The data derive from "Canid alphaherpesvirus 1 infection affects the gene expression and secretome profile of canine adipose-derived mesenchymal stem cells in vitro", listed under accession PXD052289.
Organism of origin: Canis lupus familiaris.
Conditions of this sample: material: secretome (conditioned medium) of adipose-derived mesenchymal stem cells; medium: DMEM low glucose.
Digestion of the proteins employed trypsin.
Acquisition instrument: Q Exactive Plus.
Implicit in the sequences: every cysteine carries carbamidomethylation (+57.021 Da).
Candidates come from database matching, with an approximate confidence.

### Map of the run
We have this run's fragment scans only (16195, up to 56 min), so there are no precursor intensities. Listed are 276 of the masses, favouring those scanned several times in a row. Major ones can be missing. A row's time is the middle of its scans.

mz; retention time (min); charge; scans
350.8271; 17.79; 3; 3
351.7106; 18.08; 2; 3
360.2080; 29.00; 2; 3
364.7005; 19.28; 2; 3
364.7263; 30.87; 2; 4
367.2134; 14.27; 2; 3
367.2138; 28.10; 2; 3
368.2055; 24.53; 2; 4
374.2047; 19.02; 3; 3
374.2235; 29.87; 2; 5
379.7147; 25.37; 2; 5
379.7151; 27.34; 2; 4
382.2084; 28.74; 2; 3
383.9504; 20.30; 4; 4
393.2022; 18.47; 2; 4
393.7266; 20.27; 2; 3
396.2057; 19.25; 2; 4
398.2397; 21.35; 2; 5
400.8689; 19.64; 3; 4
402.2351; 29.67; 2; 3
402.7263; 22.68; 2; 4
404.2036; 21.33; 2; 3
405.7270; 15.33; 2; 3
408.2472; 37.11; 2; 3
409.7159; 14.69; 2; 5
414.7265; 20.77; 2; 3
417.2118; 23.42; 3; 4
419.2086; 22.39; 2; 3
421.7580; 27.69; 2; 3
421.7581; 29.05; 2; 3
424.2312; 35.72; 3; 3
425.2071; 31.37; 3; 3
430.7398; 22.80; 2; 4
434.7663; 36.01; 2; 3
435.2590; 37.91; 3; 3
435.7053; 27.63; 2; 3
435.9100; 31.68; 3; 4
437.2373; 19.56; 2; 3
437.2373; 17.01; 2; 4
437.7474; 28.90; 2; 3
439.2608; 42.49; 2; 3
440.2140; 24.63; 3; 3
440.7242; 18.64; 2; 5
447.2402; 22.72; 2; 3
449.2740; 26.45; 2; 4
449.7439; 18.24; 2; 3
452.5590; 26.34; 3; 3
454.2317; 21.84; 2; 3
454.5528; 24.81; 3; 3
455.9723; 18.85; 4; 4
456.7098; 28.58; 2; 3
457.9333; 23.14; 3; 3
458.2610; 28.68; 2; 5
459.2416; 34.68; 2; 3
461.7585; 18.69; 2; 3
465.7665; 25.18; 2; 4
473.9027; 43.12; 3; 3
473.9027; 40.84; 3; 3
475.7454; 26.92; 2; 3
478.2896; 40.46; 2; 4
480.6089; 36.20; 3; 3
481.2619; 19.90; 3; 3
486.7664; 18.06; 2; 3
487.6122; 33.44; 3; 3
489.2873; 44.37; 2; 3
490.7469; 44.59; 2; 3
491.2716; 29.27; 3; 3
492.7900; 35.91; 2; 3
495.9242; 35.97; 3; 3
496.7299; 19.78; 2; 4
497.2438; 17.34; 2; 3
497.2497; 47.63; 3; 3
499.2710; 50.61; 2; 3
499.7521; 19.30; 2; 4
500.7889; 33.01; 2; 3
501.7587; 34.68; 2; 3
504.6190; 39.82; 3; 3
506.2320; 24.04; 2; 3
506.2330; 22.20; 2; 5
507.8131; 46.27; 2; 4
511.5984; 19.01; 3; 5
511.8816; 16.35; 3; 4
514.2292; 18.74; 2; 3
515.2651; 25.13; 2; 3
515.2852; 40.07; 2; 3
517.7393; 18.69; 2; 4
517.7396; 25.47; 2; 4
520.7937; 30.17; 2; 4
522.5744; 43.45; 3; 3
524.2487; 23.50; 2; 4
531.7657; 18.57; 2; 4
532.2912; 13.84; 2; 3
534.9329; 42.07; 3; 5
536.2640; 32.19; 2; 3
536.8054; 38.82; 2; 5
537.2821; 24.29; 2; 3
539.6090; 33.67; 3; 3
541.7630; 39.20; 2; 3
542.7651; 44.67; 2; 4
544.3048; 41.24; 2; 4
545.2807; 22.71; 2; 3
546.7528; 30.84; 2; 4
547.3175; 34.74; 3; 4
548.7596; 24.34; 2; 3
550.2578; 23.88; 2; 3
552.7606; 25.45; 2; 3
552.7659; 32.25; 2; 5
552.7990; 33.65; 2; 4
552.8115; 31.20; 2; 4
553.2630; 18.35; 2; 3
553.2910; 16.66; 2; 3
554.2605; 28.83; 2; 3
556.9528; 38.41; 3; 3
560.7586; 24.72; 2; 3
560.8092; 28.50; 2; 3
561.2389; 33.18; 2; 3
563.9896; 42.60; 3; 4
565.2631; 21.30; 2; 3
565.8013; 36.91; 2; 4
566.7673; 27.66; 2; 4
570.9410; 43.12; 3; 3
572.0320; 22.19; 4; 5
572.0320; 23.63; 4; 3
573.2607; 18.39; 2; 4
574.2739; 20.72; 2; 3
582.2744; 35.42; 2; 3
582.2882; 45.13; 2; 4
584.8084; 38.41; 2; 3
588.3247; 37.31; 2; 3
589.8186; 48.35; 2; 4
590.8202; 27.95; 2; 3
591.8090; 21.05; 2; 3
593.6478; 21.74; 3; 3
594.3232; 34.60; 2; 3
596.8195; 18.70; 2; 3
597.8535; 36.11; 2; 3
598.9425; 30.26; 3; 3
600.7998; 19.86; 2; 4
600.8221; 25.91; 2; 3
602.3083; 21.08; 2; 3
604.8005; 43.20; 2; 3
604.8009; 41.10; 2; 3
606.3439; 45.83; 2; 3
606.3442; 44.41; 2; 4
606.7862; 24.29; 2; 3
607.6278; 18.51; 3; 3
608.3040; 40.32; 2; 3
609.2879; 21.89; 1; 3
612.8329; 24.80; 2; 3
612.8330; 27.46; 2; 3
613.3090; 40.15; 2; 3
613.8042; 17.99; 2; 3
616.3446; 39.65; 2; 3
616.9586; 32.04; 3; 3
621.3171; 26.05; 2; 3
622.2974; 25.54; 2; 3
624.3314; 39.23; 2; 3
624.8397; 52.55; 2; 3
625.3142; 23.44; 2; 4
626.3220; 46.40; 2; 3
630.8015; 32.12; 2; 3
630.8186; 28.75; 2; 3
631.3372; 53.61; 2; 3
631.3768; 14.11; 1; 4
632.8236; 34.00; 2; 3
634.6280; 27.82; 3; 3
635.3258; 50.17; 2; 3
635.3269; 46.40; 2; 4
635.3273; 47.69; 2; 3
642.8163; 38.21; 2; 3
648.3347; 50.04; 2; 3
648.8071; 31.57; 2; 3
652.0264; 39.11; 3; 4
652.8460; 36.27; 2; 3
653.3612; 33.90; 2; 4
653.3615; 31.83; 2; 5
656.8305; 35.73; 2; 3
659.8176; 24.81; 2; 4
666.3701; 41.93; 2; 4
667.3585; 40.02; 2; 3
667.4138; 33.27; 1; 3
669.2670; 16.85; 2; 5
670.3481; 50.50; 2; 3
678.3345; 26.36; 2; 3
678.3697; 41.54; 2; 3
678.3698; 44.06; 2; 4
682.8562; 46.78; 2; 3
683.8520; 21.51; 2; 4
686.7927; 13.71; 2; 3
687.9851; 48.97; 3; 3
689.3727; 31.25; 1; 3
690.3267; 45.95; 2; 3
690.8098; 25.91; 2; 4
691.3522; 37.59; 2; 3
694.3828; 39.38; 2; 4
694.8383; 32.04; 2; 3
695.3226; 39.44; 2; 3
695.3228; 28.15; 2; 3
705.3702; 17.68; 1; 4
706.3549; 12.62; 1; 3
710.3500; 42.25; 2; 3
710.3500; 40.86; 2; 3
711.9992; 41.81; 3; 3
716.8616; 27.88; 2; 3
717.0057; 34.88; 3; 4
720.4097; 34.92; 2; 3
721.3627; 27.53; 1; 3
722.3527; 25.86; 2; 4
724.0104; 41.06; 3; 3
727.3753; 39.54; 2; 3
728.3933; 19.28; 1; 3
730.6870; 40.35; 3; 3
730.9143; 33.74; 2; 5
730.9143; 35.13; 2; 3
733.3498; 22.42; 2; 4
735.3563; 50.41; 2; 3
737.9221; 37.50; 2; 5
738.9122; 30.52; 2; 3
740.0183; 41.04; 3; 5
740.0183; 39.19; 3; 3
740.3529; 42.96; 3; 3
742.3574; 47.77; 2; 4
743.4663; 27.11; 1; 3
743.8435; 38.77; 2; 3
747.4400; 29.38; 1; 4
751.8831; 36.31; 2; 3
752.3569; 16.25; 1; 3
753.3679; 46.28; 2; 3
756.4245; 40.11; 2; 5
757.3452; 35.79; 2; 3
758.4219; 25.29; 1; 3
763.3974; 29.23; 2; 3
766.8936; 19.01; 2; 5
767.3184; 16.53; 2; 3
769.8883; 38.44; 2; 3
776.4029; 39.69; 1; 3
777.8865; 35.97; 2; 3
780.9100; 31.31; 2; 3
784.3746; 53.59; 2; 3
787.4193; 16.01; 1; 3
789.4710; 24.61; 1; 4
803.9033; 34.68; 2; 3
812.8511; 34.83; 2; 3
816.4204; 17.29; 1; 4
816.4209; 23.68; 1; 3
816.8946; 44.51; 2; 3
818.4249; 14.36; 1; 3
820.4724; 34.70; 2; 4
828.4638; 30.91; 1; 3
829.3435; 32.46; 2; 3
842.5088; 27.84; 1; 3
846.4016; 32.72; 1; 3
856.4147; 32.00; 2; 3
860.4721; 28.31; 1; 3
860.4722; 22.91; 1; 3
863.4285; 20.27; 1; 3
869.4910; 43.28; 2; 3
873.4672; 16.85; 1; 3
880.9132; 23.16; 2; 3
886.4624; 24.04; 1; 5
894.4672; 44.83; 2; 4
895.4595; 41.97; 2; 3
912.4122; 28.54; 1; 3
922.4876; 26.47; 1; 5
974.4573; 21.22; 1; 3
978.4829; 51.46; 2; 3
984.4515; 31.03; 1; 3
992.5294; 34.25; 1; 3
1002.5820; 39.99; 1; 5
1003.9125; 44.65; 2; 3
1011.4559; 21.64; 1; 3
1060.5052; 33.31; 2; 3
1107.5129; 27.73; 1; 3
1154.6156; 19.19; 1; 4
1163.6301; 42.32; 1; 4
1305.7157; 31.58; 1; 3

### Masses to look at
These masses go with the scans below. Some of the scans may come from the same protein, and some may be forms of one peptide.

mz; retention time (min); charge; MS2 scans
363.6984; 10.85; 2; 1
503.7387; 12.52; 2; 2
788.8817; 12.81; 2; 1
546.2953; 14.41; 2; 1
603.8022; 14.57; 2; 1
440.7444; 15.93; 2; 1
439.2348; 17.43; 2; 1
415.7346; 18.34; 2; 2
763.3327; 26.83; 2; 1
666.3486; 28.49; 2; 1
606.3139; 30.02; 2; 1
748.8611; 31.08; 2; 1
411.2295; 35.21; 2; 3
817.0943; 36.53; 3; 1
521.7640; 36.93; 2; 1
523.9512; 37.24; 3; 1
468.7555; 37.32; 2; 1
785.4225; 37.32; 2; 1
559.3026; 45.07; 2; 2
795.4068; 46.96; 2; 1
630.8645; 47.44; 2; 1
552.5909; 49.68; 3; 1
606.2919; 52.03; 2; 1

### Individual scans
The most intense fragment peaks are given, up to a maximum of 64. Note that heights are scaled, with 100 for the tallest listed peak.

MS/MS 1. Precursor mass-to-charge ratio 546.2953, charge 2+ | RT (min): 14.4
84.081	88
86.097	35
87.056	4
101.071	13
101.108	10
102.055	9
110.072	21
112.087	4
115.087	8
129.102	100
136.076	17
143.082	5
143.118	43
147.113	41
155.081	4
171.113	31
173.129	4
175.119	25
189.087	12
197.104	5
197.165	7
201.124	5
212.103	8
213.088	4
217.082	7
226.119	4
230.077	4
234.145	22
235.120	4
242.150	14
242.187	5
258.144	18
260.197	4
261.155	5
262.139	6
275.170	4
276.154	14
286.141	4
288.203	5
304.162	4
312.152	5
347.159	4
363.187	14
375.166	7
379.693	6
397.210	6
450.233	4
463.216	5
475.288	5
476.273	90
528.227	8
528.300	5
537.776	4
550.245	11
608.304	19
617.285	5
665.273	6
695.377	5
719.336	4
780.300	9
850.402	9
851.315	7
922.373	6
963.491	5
Ranked matches: no peptide assigned

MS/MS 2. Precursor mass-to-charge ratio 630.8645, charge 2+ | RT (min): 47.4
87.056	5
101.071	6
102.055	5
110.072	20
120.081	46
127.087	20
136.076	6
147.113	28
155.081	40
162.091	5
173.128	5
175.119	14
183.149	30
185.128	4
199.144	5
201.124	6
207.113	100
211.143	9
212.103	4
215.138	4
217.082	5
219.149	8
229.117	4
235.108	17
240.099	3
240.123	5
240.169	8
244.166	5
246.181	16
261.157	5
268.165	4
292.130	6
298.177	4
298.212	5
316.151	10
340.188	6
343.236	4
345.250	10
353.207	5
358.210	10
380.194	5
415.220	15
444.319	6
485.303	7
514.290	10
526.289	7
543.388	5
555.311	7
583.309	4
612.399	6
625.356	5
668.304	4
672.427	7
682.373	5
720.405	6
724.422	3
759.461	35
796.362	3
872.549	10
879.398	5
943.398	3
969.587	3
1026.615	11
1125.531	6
Ranked matches:
- SFGPISEVVVVK, 99%
Marked peaks:
  147.113 y1
  246.181 y2
  345.250 y3
  444.319 y4
  543.388 y5
  672.427 y6
  759.461 y7
  872.549 y8
  969.587 y9
  485.303 y9(2+)
  1026.615 y10
  235.108 b2
  292.130 b3
  207.113 a2
  127.087 internal GP-28
  155.081 internal GP
  173.128 internal IS-28
  183.149 internal PI-28
  199.144 internal VV
  201.124 internal IS
  211.143 internal PI
  217.082 internal SE
  229.117 internal EV
  268.165 internal GPI
  298.177 internal PIS
  298.212 internal VVV
  316.151 internal SEV
  415.220 internal SEVV
  526.289 internal PISEV
  625.356 internal PISEVV
  102.055 imm(E)
  120.081 imm(F)

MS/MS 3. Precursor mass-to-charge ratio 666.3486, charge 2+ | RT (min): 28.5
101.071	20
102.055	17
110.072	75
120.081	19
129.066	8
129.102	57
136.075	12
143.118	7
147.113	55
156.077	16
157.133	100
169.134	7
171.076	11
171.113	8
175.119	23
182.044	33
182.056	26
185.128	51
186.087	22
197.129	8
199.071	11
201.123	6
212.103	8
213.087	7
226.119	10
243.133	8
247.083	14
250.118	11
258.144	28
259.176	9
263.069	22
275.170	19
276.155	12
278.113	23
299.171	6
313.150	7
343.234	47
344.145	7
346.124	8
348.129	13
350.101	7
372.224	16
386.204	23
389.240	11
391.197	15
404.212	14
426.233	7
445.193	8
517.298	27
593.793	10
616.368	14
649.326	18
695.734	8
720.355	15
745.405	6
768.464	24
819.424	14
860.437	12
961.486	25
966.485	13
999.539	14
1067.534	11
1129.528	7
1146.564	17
Ranked matches:
- ALGQTDEVLEQK picked at isotope +1, 99%
Marked peaks:
  147.113 y1
  275.170 y2
  404.212 y3
  517.298 y4
  616.368 y5
  745.405 y6
  860.437 y7
  961.486 y8
  1146.564 y10
  185.128 b2
  129.102 y1-18
  258.144 y2-17
  386.204 y3-18
  1129.528 y10-17
  157.133 a2
  299.171 internal LGQ
  344.145 internal DEV
  346.124 internal TDE
  445.193 internal TDEV
  101.071 imm(Q)
  102.055 imm(E)

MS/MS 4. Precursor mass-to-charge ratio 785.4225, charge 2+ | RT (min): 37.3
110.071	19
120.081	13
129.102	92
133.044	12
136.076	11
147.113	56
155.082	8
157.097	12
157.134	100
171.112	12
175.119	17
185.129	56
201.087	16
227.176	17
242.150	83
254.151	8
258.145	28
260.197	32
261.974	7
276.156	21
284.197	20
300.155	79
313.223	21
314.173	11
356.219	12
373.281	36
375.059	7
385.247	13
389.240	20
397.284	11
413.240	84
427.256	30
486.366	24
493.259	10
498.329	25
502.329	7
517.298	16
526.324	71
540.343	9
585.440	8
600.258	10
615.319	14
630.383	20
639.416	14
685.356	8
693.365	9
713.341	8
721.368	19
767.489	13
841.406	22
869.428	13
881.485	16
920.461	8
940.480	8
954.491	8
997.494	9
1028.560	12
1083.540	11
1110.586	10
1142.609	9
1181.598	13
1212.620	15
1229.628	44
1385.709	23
Ranked matches:
- AIGVSNFNHLQIEK, 99%
Marked peaks:
  147.113 y1
  276.156 y2
  389.240 y3
  517.298 y4
  630.383 y5
  881.485 y7
  1028.560 y8
  1229.628 y10
  615.319 y10(2+)
  1385.709 y12
  693.365 y12(2+)
  185.129 b2
  242.150 b3
  1181.598 b11
  129.102 y1-18
  258.145 y2-18
  157.134 a2
  157.097 internal GV
  171.112 internal IG
  110.071 imm(H)
  120.081 imm(F)

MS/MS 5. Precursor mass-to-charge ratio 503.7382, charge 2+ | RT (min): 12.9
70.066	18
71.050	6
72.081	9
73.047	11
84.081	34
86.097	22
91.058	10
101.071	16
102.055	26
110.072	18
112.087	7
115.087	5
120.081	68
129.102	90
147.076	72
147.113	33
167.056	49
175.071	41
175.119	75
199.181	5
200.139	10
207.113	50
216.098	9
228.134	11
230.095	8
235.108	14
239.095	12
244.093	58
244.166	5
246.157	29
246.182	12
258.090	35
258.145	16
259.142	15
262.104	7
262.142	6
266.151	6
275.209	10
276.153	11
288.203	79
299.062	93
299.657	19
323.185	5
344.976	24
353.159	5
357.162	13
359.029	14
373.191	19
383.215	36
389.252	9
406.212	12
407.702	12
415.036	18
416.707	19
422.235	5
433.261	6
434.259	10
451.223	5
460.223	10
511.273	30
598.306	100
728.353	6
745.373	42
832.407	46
Ranked matches:
- SSSFSQHAR, 99%
Marked peaks:
  175.119 y1
  246.157 y2
  383.215 y3
  511.273 y4
  598.306 y5
  299.657 y5(2+)
  745.373 y6
  373.191 y6(2+)
  832.407 y7
  416.707 y7(2+)
  460.223 y8(2+)
  175.071 b2
  262.104 b3
  728.353 y6-17
  407.702 y7-18(2+)
  451.223 y8-18(2+)
  244.093 b3-18
  147.076 a2
  207.113 internal SF-28
  216.098 internal SQ
  235.108 internal SF
  353.159 internal SQH
  101.071 imm(Q)
  110.072 imm(H)
  112.087 imm(R-17)
  120.081 imm(F)

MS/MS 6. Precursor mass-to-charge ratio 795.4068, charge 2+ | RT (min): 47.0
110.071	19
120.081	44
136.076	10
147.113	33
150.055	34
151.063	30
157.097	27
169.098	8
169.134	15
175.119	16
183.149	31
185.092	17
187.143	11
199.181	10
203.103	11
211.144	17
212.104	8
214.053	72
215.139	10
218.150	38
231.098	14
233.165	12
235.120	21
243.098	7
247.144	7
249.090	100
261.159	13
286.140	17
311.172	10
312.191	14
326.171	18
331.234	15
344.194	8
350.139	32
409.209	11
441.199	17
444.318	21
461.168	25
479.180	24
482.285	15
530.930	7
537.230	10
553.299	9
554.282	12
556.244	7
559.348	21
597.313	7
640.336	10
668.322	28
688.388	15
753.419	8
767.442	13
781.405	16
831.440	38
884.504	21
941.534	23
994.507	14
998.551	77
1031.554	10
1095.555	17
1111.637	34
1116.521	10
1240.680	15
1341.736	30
Ranked matches:
- TM[+15.9949]TELGGPVEDLIAK, 99%
Marked peaks:
  147.113 y1
  218.150 y2
  331.234 y3
  444.318 y4
  559.348 y5
  688.388 y6
  884.504 y8
  941.534 y9
  998.551 y10
  1111.637 y11
  1240.680 y12
  1341.736 y13
  249.090 b2
  350.139 b3
  479.180 b4
  185.092 b2-64
  286.140 b3-64
  461.168 b4-18
  212.104 internal GGP
  311.172 internal GGPV
  326.171 internal PVE
  441.199 internal PVED
  554.282 internal PVEDL

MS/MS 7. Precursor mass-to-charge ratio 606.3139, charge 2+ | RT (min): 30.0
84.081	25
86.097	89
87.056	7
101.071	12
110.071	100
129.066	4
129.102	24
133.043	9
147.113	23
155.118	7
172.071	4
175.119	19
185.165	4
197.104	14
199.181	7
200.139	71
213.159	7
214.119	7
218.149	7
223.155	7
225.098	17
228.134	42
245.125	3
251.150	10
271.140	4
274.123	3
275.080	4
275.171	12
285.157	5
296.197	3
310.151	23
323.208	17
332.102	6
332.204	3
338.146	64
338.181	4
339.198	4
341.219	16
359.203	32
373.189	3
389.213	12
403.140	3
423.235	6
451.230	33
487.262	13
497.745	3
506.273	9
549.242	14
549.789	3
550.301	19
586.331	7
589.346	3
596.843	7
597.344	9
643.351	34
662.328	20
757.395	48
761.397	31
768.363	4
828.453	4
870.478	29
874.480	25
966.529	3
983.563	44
Ranked matches:
- [+42.0106]-ASHLVLCNGAK, 99%
Marked peaks:
  147.113 y1
  218.149 y2
  275.171 y3
  389.213 y4
  549.242 y5
  662.328 y6
  761.397 y7
  874.480 y8
  506.273 y9(2+)
  549.789 y10(2+)
  338.146 b3
  451.230 b4
  550.301 b5
  497.745 b9(2+)
  129.102 y1-18
  200.139 y2-18
  310.151 a3
  423.235 a4
  101.071 internal GA-28
  129.066 internal GA
  172.071 internal NG
  185.165 internal LV-28
  197.104 internal SH-28
  213.159 internal LV
  223.155 internal HL-28
  225.098 internal SH
  251.150 internal HL
  274.123 internal LC
  275.080 internal CN
  332.102 internal CNG
  338.181 internal SHL
  373.189 internal VLC
  403.140 internal CNGA
  84.081 imm(K-17)
  86.097 imm(L/I)
  87.056 imm(N)
  110.071 imm(H)
  133.043 imm(C(cam))
Further peaks fit a co-eluting peptide: QVLLNGVQPSR, 2+, precursor 605.85. Ions: y1 175.119, b2 228.134, b3 341.219, y3 359.203, y4 487.262, y5 586.331, y6 643.351, y7 757.395, y8 870.478, y9 983.563

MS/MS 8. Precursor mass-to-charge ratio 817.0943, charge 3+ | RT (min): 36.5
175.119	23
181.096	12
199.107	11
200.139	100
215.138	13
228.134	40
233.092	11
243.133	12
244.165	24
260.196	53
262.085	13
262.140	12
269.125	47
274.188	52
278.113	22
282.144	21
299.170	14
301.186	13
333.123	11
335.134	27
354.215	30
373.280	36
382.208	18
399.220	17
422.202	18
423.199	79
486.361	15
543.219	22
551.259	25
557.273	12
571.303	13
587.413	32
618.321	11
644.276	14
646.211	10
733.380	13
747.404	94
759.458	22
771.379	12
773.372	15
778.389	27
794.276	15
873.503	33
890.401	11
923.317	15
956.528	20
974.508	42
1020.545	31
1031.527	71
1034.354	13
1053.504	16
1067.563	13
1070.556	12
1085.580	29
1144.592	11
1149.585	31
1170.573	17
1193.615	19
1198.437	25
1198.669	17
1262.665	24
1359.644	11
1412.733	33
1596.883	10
Ranked matches:
- QVANM[+15.9949]TKPTTVIEM[+15.9949]NGDTIIIK, 99%
Marked peaks:
  260.196 y2
  373.280 y3
  486.361 y4
  587.413 y5
  759.458 y7
  873.503 y8
  1020.545 y9
  1149.585 y10
  1262.665 y11
  228.134 b2
  299.170 b3
  1085.580 y10-64
  1198.669 y11-64
  1596.883 y15-64
  282.144 b3-17
  543.219 b5-17
  644.276 b6-17
  771.379 b7-18
  1170.573 b11-17
  200.139 a2
  333.123 internal ANM[+15.9949]

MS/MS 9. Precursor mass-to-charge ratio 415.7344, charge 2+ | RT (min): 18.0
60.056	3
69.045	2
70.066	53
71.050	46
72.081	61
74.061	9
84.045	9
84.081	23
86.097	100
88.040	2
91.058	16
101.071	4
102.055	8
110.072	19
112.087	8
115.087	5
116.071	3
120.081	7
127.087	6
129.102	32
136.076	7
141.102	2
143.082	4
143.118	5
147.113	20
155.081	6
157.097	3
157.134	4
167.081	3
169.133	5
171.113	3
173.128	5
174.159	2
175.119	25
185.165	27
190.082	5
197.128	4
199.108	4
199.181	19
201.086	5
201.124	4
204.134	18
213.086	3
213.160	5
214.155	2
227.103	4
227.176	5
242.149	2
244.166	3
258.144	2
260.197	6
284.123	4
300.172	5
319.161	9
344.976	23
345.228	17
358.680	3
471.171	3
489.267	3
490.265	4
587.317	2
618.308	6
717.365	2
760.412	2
Ranked matches:
- IVEAVDGK, 50%
- LVEAVDGK, 50%
Leucine and isoleucine cannot be told apart here.
Marked peaks (first sequence):
  147.113 y1
  204.134 y2
  319.161 y3
  489.267 y5
  618.308 y6
  213.160 b2
  129.102 y1-18
  185.165 a2
  72.081 imm(V)
  84.045 imm(E-18)
  84.081 imm(K-17)
  86.097 imm(L/I)
  88.040 imm(D)
  102.055 imm(E)

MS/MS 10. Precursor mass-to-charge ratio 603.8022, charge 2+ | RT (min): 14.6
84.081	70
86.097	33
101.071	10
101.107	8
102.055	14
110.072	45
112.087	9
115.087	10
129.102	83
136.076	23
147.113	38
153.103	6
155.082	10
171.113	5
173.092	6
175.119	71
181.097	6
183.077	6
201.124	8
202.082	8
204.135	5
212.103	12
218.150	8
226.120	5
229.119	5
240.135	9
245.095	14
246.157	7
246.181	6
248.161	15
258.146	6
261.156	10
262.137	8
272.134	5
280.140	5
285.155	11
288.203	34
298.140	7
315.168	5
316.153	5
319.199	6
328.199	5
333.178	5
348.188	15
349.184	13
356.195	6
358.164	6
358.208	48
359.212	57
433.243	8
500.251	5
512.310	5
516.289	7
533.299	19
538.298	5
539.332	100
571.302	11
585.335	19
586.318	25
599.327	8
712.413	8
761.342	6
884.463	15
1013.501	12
Ranked matches:
- KEGDLM[+15.9949]AAQAR picked at isotope +1, 85%
- something unlisted, 15%
Marked peaks:
  175.119 y1
  246.157 y2
  516.289 y5
  258.146 b2
  315.168 b3
  599.327 y6-64
  712.413 y7-64
  884.463 y9-64
  1013.501 y10-64
  240.135 b2-18
  298.140 b3-17
  101.107 a1
  571.302 precursor-64(2+)
  84.081 imm(K-17)
  86.097 imm(L/I)
  101.071 imm(Q)
  102.055 imm(E)
  112.087 imm(R-17)

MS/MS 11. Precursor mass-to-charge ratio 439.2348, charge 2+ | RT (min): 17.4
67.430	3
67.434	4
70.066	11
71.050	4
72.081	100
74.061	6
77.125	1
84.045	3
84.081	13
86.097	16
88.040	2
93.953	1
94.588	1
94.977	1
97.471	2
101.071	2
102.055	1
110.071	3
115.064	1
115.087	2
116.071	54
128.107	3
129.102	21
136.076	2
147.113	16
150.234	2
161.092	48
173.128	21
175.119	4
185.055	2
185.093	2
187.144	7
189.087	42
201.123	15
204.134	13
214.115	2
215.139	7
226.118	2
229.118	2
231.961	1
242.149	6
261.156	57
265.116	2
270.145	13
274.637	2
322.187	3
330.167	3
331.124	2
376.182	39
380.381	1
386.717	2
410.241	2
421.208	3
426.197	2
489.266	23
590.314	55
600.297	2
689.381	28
Ranked matches:
- STVTLDGGK, 99%
Marked peaks:
  147.113 y1
  204.134 y2
  261.156 y3
  376.182 y4
  489.266 y5
  590.314 y6
  689.381 y7
  189.087 b2
  129.102 y1-18
  386.717 y8-18(2+)
  270.145 b3-18
  161.092 a2
  173.128 internal TV-28
  187.144 internal TL-28
  201.123 internal TV
  215.139 internal TL
  229.118 internal LD
  330.167 internal TLD
  72.081 imm(V)
  74.061 imm(T)
  84.081 imm(K-17)
  86.097 imm(L/I)
  88.040 imm(D)

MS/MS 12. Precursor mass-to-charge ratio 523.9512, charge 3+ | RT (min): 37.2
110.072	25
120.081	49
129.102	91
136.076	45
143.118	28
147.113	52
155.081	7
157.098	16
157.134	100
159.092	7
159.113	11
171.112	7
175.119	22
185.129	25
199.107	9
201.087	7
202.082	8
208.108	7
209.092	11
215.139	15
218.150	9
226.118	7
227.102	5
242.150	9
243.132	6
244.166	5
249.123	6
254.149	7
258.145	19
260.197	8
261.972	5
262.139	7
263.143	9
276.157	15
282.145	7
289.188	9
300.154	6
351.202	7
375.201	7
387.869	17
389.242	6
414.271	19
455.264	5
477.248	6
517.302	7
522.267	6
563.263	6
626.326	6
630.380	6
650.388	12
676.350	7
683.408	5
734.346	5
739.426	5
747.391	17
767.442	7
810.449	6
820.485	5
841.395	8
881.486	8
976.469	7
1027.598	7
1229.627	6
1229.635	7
Same neutral mass as scan 4, at another charge and at about the same time. The peaks in common include scan 4's b3, y1, y2, y3, y4, y5, y7 and y10.
Ranked matches:
- AIGVSNFNHLQIEK, 99%
Marked peaks:
  147.113 y1
  276.157 y2
  389.242 y3
  517.302 y4
  630.380 y5
  767.442 y6
  881.486 y7
  1229.627 y10
  185.129 b2
  242.150 b3
  129.102 y1-18
  258.145 y2-18
  157.134 a2
  110.072 imm(H)
  120.081 imm(F)

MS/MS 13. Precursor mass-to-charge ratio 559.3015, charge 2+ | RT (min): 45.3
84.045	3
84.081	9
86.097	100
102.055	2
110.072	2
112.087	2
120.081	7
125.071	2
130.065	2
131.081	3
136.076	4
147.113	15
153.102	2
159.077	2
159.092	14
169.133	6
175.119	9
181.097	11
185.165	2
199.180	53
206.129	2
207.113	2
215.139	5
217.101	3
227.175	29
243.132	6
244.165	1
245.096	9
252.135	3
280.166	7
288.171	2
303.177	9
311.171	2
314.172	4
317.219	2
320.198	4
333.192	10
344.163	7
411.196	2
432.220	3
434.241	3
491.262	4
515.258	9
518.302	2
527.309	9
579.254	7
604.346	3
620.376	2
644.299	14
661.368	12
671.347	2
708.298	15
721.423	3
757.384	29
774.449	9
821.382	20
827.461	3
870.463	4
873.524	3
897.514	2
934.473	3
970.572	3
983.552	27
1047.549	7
Ranked matches:
- M[+15.9949]PVLGLGTWK, 90%
Marked peaks:
  147.113 y1
  333.192 y2
  434.241 y3
  491.262 y4
  604.346 y5
  661.368 y6
  774.449 y7
  873.524 y8
  970.572 y9
  245.096 b2
  344.163 b3
  181.097 b2-64
  280.166 b3-64
  620.376 b7-64
  721.423 b8-64
  217.101 a2
  527.309 precursor-64(2+)
  84.081 imm(K-17)
  86.097 imm(L/I)
  159.092 imm(W)

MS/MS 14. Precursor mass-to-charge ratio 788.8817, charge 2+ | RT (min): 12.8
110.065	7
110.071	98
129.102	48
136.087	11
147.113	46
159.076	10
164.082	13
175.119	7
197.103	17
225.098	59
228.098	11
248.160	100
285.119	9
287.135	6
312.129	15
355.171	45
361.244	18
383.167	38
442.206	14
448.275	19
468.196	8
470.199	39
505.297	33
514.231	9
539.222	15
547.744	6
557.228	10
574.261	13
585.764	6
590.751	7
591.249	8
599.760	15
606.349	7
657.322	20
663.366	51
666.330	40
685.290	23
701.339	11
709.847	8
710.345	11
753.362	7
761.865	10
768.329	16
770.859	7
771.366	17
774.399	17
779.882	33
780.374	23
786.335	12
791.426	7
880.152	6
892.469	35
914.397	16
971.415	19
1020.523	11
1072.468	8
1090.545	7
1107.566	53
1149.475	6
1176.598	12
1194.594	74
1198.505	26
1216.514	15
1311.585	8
Ranked matches:
- ASSHSSQTQGTGSITK, 99%
Marked peaks:
  147.113 y1
  248.160 y2
  361.244 y3
  448.275 y4
  505.297 y5
  606.349 y6
  663.366 y7
  791.426 y8
  892.469 y9
  1020.523 y10
  1107.566 y11
  1194.594 y12
  666.330 y13(2+)
  709.847 y14(2+)
  753.362 y15(2+)
  159.076 b2
  383.167 b4
  470.199 b5
  557.228 b6
  685.290 b7
  786.335 b8
  914.397 b9
  971.415 b10
  1072.468 b11
  1216.514 b13
  129.102 y1-18
  774.399 y8-17
  1090.545 y11-17
  657.322 y13-18(2+)
  701.339 y14-17(2+)
  228.098 b3-18
  539.222 b6-18
  768.329 b8-18
  1198.505 b13-18
  599.760 b13-18(2+)
  1311.585 b14-18
  355.171 a4
  442.206 a5
  779.882 precursor-18(2+)
  780.374 precursor-17(2+)
  197.103 internal SH-28
  225.098 internal SH
  287.135 internal TQG
  312.129 internal SSH
  110.071 imm(H)
  710.345 y14(2+) M+1

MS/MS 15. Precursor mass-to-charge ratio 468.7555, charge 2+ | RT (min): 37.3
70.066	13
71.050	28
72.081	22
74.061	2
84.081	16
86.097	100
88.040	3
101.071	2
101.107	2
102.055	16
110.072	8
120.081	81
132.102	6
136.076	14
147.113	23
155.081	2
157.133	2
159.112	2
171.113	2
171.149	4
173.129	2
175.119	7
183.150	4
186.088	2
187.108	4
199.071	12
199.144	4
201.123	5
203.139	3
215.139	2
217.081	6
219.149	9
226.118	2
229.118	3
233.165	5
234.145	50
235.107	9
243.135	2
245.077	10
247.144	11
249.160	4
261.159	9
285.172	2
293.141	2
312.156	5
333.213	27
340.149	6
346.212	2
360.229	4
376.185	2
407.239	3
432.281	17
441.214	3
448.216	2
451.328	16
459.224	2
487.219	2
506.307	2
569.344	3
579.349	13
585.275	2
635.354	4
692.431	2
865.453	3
Ranked matches:
- EDLFVVSK, 99%
Marked peaks:
  147.113 y1
  234.145 y2
  333.213 y3
  432.281 y4
  579.349 y5
  692.431 y6
  245.077 b2
  340.149 b3-18
  487.219 b4-18
  102.055 a1
  217.081 a2
  159.112 internal VS-28
  171.149 internal VV-28
  187.108 internal VS
  199.144 internal VV
  201.123 internal DL-28
  219.149 internal FV-28
  229.118 internal DL
  233.165 internal LF-28
  247.144 internal FV
  261.159 internal LF
  346.212 internal FVV
  360.229 internal LFV
  376.185 internal DLF
  72.081 imm(V)
  84.081 imm(K-17)
  86.097 imm(L/I)
  88.040 imm(D)
  101.107 imm(K)
  120.081 imm(F)

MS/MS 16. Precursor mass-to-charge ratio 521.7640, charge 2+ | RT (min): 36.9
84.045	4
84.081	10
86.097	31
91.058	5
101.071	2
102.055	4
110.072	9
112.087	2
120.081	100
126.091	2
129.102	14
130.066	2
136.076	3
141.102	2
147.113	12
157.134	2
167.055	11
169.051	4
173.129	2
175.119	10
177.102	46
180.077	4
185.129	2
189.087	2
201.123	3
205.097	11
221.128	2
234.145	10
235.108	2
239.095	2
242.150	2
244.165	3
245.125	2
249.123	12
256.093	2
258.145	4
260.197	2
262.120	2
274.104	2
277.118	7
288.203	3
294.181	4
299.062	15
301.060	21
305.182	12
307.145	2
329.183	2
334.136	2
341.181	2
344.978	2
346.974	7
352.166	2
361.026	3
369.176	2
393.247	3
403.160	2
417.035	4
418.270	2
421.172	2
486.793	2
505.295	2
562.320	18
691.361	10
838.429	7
Ranked matches:
- GFFEGSIASK, 99%
Marked peaks:
  147.113 y1
  234.145 y2
  305.182 y3
  418.270 y4
  505.295 y5
  562.320 y6
  691.361 y7
  838.429 y8
  205.097 b2
  352.166 b3
  129.102 y1-18
  177.102 a2
  157.134 internal IA-28
  173.129 internal SI-28
  185.129 internal IA
  201.123 internal SI
  249.123 internal FE-28
  256.093 internal EGS-18
  258.145 internal GSI
  274.104 internal EGS
  277.118 internal FE
  329.183 internal GSIA
  421.172 internal FEGS
  84.045 imm(E-18)
  84.081 imm(K-17)
  86.097 imm(L/I)
  102.055 imm(E)
  120.081 imm(F)

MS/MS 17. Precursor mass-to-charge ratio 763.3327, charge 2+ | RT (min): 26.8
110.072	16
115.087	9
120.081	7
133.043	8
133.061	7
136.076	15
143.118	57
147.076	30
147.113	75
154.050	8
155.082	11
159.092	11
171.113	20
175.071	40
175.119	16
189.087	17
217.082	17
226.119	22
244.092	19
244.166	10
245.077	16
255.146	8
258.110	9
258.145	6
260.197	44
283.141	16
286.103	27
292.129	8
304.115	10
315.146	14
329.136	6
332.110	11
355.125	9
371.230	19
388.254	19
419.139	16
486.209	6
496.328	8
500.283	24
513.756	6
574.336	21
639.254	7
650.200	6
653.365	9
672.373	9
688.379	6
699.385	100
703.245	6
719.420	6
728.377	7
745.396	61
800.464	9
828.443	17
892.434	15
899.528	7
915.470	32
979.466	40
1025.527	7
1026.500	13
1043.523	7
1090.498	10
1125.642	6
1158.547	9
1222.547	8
Ranked matches:
- SSEDQSM[+15.9949]GNWQIK, 99%
Marked peaks:
  147.113 y1
  260.197 y2
  388.254 y3
  574.336 y4
  688.379 y5
  745.396 y6
  892.434 y7
  979.466 y8
  1222.547 y10
  175.071 b2
  304.115 b3
  419.139 b4
  371.230 y3-17
  728.377 y6-17
  915.470 y8-64
  1043.523 y9-64
  1090.498 y9-17
  1158.547 y10-64
  286.103 b3-18
  147.076 a2
  189.087 internal SE-28
  217.082 internal SE
  244.092 internal DQ
  245.077 internal ED
  315.146 internal WQ
  332.110 internal SED
  486.209 internal GNWQ
  159.092 imm(W)

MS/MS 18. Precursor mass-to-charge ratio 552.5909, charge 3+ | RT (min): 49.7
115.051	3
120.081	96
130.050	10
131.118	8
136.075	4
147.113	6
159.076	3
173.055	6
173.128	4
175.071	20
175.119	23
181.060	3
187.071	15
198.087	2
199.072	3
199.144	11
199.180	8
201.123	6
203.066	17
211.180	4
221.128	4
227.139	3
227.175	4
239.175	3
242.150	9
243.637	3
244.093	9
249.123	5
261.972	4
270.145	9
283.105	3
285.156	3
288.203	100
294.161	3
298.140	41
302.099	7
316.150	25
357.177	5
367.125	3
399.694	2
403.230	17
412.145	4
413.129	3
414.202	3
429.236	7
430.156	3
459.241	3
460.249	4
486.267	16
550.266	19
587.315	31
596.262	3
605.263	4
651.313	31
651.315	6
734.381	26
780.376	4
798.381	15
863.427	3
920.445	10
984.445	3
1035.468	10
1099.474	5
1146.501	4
Ranked matches:
- DSLLQDGEFTM[+15.9949]DLR, 99%
Marked peaks:
  175.119 y1
  288.203 y2
  403.230 y3
  550.266 y4
  651.313 y5
  798.381 y6
  399.694 y6(2+)
  984.445 y8
  1099.474 y9
  203.066 b2
  316.150 b3
  429.236 b4
  486.267 y4-64
  587.315 y5-64
  734.381 y6-64
  780.376 y6-18
  863.427 y7-64
  920.445 y8-64
  1035.468 y9-64
  605.263 y10-18(2+)
  298.140 b3-18
  175.071 a2
  159.076 internal GE-28
  173.055 internal DG
  173.128 internal SL-28
  187.071 internal GE
  199.180 internal LL-28
  201.123 internal SL
  221.128 internal FT-28
  227.175 internal LL
  242.150 internal LQ
  244.093 internal QD
  249.123 internal FT
  302.099 internal DGE
  357.177 internal LQD
  430.156 internal QDGE
  120.081 imm(F)

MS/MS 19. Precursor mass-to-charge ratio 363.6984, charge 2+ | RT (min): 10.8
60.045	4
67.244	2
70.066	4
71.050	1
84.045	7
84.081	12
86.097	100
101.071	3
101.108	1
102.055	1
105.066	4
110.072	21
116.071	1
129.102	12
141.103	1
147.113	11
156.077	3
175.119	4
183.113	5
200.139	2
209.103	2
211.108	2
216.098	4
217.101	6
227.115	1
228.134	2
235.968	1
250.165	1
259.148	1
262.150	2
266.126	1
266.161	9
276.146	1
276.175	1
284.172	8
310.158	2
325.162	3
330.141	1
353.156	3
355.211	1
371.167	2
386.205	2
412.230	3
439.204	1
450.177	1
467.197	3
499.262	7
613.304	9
Ranked matches:
- INSGAHK, 99%
Marked peaks:
  147.113 y1
  284.172 y2
  355.211 y3
  412.230 y4
  499.262 y5
  613.304 y6
  228.134 b2
  129.102 y1-18
  266.161 y2-18
  211.108 b2-17
  200.139 a2
  209.103 internal AH
  216.098 internal SGA
  266.126 internal GAH
  330.141 internal NSGA
  353.156 internal SGAH
  60.045 imm(S)
  84.081 imm(K-17)
  86.097 imm(L/I)
  101.108 imm(K)
  110.072 imm(H)

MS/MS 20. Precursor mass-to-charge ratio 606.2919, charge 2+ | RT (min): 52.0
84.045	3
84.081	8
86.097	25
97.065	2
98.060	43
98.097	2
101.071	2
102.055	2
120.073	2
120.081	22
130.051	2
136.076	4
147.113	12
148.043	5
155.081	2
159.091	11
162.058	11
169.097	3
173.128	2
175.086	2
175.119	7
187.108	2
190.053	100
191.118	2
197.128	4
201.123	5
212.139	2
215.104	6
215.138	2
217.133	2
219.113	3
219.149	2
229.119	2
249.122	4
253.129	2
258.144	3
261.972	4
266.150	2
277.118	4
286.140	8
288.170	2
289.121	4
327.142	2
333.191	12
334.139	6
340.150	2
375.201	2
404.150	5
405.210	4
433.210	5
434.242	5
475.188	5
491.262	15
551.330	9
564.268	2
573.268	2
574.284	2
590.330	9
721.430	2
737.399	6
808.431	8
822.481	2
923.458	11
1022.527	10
Ranked matches:
- [+42.0106]-M[+15.9949]VDAFVGTWK, 99%
Marked peaks:
  147.113 y1
  333.191 y2
  434.242 y3
  491.262 y4
  590.330 y5
  737.399 y6
  808.431 y7
  923.458 y8
  1022.527 y9
  190.053 b1
  289.121 b2
  404.150 b3
  475.188 b4
  340.150 b3-64
  162.058 a1
  187.108 internal VD-28
  191.118 internal AF-28
  215.104 internal VD
  219.113 internal AF
  258.144 internal VGT
  286.140 internal VDA
  334.139 internal DAF
  375.201 internal AFVG
  405.210 internal FVGT
  433.210 internal VDAF
  84.081 imm(K-17)
  120.081 imm(F)
  159.091 imm(W)

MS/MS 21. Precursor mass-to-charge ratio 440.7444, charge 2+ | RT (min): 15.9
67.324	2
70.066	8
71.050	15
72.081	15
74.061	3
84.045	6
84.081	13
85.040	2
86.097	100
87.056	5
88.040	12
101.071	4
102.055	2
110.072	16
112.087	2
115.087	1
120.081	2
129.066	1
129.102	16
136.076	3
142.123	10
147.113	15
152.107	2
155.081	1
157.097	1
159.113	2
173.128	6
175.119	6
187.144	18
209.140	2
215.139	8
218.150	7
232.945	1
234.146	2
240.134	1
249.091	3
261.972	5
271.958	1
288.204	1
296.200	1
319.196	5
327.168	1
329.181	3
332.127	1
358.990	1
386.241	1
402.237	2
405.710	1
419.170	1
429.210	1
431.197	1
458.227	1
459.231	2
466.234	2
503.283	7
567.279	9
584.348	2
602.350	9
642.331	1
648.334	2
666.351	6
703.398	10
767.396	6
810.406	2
Ranked matches:
- ITVTM[+15.9949]TAK, 99%
Marked peaks:
  147.113 y1
  218.150 y2
  319.196 y3
  466.234 y4
  567.279 y5
  666.351 y6
  767.396 y7
  215.139 b2
  129.102 y1-18
  402.237 y4-64
  503.283 y5-64
  602.350 y6-64
  648.334 y6-18
  703.398 y7-64
  296.200 b3-18
  187.144 a2
  249.091 internal TM[+15.9949]
  72.081 imm(V)
  74.061 imm(T)
  84.081 imm(K-17)
  86.097 imm(L/I)

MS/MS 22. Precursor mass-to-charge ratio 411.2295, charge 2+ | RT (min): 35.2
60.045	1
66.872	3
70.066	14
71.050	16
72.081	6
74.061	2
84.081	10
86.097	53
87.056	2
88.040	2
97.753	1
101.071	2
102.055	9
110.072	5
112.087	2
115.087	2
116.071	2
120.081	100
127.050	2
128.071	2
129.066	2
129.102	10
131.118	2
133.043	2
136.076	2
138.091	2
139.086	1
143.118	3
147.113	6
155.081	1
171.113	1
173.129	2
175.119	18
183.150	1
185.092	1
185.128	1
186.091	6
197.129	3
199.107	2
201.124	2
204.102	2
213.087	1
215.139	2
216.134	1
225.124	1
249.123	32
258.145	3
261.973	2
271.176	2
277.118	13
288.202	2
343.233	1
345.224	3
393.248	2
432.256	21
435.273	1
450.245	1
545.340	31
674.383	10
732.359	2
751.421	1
Ranked matches:
- FEISGIR, 95%
Marked peaks:
  175.119 y1
  288.202 y2
  345.224 y3
  432.256 y4
  545.340 y5
  674.383 y6
  277.118 b2
  271.176 y2-17
  249.123 a2
  143.118 internal GI-28
  171.113 internal GI
  173.129 internal IS-28
  201.124 internal IS
  258.145 internal ISG
  60.045 imm(S)
  86.097 imm(L/I)
  102.055 imm(E)
  112.087 imm(R-17)
  120.081 imm(F)

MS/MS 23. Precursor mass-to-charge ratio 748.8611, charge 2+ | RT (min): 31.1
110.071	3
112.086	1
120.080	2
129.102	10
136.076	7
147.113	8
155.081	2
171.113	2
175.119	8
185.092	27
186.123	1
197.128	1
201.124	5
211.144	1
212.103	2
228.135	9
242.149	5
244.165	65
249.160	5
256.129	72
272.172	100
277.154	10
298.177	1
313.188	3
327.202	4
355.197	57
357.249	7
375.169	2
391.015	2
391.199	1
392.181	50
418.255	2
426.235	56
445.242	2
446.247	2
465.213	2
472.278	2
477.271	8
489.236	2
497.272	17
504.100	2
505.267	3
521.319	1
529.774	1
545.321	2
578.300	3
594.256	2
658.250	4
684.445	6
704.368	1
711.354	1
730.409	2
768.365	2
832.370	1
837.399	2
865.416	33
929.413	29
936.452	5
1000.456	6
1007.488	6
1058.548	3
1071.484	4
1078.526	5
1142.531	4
Ranked matches:
- [+42.0106]-AAAVAAAPGGPSM[+15.9949]DPR, 99%
Marked peaks:
  175.119 y1
  272.172 y2
  832.370 y8
  929.413 y9
  465.213 y9(2+)
  1000.456 y10
  1071.484 y11
  1142.531 y12
  185.092 b2
  256.129 b3
  355.197 b4
  426.235 b5
  497.272 b6
  768.365 y8-64
  865.416 y9-64
  936.452 y10-64
  1007.488 y11-64
  1078.526 y12-64
  704.368 b9-18
  228.135 a3
  327.202 a4
  155.081 internal PG
  171.113 internal AV
  212.103 internal PGG
  242.149 internal AAV
  313.188 internal AAVA
  112.086 imm(R-17)

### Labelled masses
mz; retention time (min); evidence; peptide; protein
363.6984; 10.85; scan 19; INSGAHK; APOB
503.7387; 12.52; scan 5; SSSFSQHAR; LMNA
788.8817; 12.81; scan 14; ASSHSSQTQGTGSITK; LMNA
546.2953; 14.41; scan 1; unknown; -
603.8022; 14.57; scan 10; KEGDLM[+15.9949]AAQAR picked at isotope +1; LMNA
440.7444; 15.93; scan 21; ITVTM[+15.9949]TAK; PFN1
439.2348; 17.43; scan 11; STVTLDGGK; FABP3
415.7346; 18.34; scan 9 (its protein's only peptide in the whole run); IVEAVDGK (I or L uncertain); COLGALT2 (rests on one peptide)
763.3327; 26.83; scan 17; SSEDQSM[+15.9949]GNWQIK; LMNA
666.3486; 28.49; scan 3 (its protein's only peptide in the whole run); ALGQTDEVLEQK picked at isotope +1; Microtubule associated protein 1A (A0A8C0T2N2) (rests on one peptide)
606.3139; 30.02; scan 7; [+42.0106]-ASHLVLCNGAK; Aldo-keto reductase family 1 member B1 (A0A8C0QGG0)
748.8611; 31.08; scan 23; [+42.0106]-AAAVAAAPGGPSM[+15.9949]DPR; PGM2
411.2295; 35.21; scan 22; FEISGIR; PGM2
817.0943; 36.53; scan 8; QVANM[+15.9949]TKPTTVIEM[+15.9949]NGDTIIIK; FABP3
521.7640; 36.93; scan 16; GFFEGSIASK; COPA
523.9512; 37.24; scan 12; AIGVSNFNHLQIEK; Aldo-keto reductase family 1 member B1 (A0A8C0QGG0)
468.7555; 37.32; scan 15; EDLFVVSK; Aldo-keto reductase family 1 member B1 (A0A8C0QGG0)
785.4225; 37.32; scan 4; AIGVSNFNHLQIEK; Aldo-keto reductase family 1 member B1 (A0A8C0QGG0)
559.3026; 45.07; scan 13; M[+15.9949]PVLGLGTWK; Aldo-keto reductase family 1 member B1 (A0A8C0QGG0)
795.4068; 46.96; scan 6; TM[+15.9949]TELGGPVEDLIAK; CTSD
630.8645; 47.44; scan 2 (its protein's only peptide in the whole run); SFGPISEVVVVK; RBM3 (rests on one peptide)
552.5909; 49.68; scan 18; DSLLQDGEFTM[+15.9949]DLR; PFN1
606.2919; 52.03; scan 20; [+42.0106]-M[+15.9949]VDAFVGTWK; FABP3

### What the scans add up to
- Scans 4, 7, 12, 13 and 15: 4 peptides of Aldo-keto reductase family 1 member B1 (A0A8C0QGG0). These scans cover residues 2-22, 71-78 and 156-169 of its 343 residues.
- Scans 5, 10, 14 and 17: 4 peptides of Prelamin-A/C (LMNA, A0A8C0TCD0). These scans cover residues 123-133, 402-417, 428-436 and 459-471 of its 665 residues.
- Scans 8, 11 and 20: 3 peptides of Fatty acid binding protein 3 (FABP3, A0A8C0P6B4). These scans cover residues 17-26, 48-69 and 99-107 of its 250 residues.
- Scans 18 and 21: 2 peptides of Profilin (PFN1, A0A8C0PGH0). These scans cover residues 76-89 and 101-108 of its 140 residues.
- Scans 22 and 23: 2 peptides of Phosphopentomutase (PGM2, A0A8C0PRW0). These scans cover residues 2-17 and 516-522 of its 615 residues.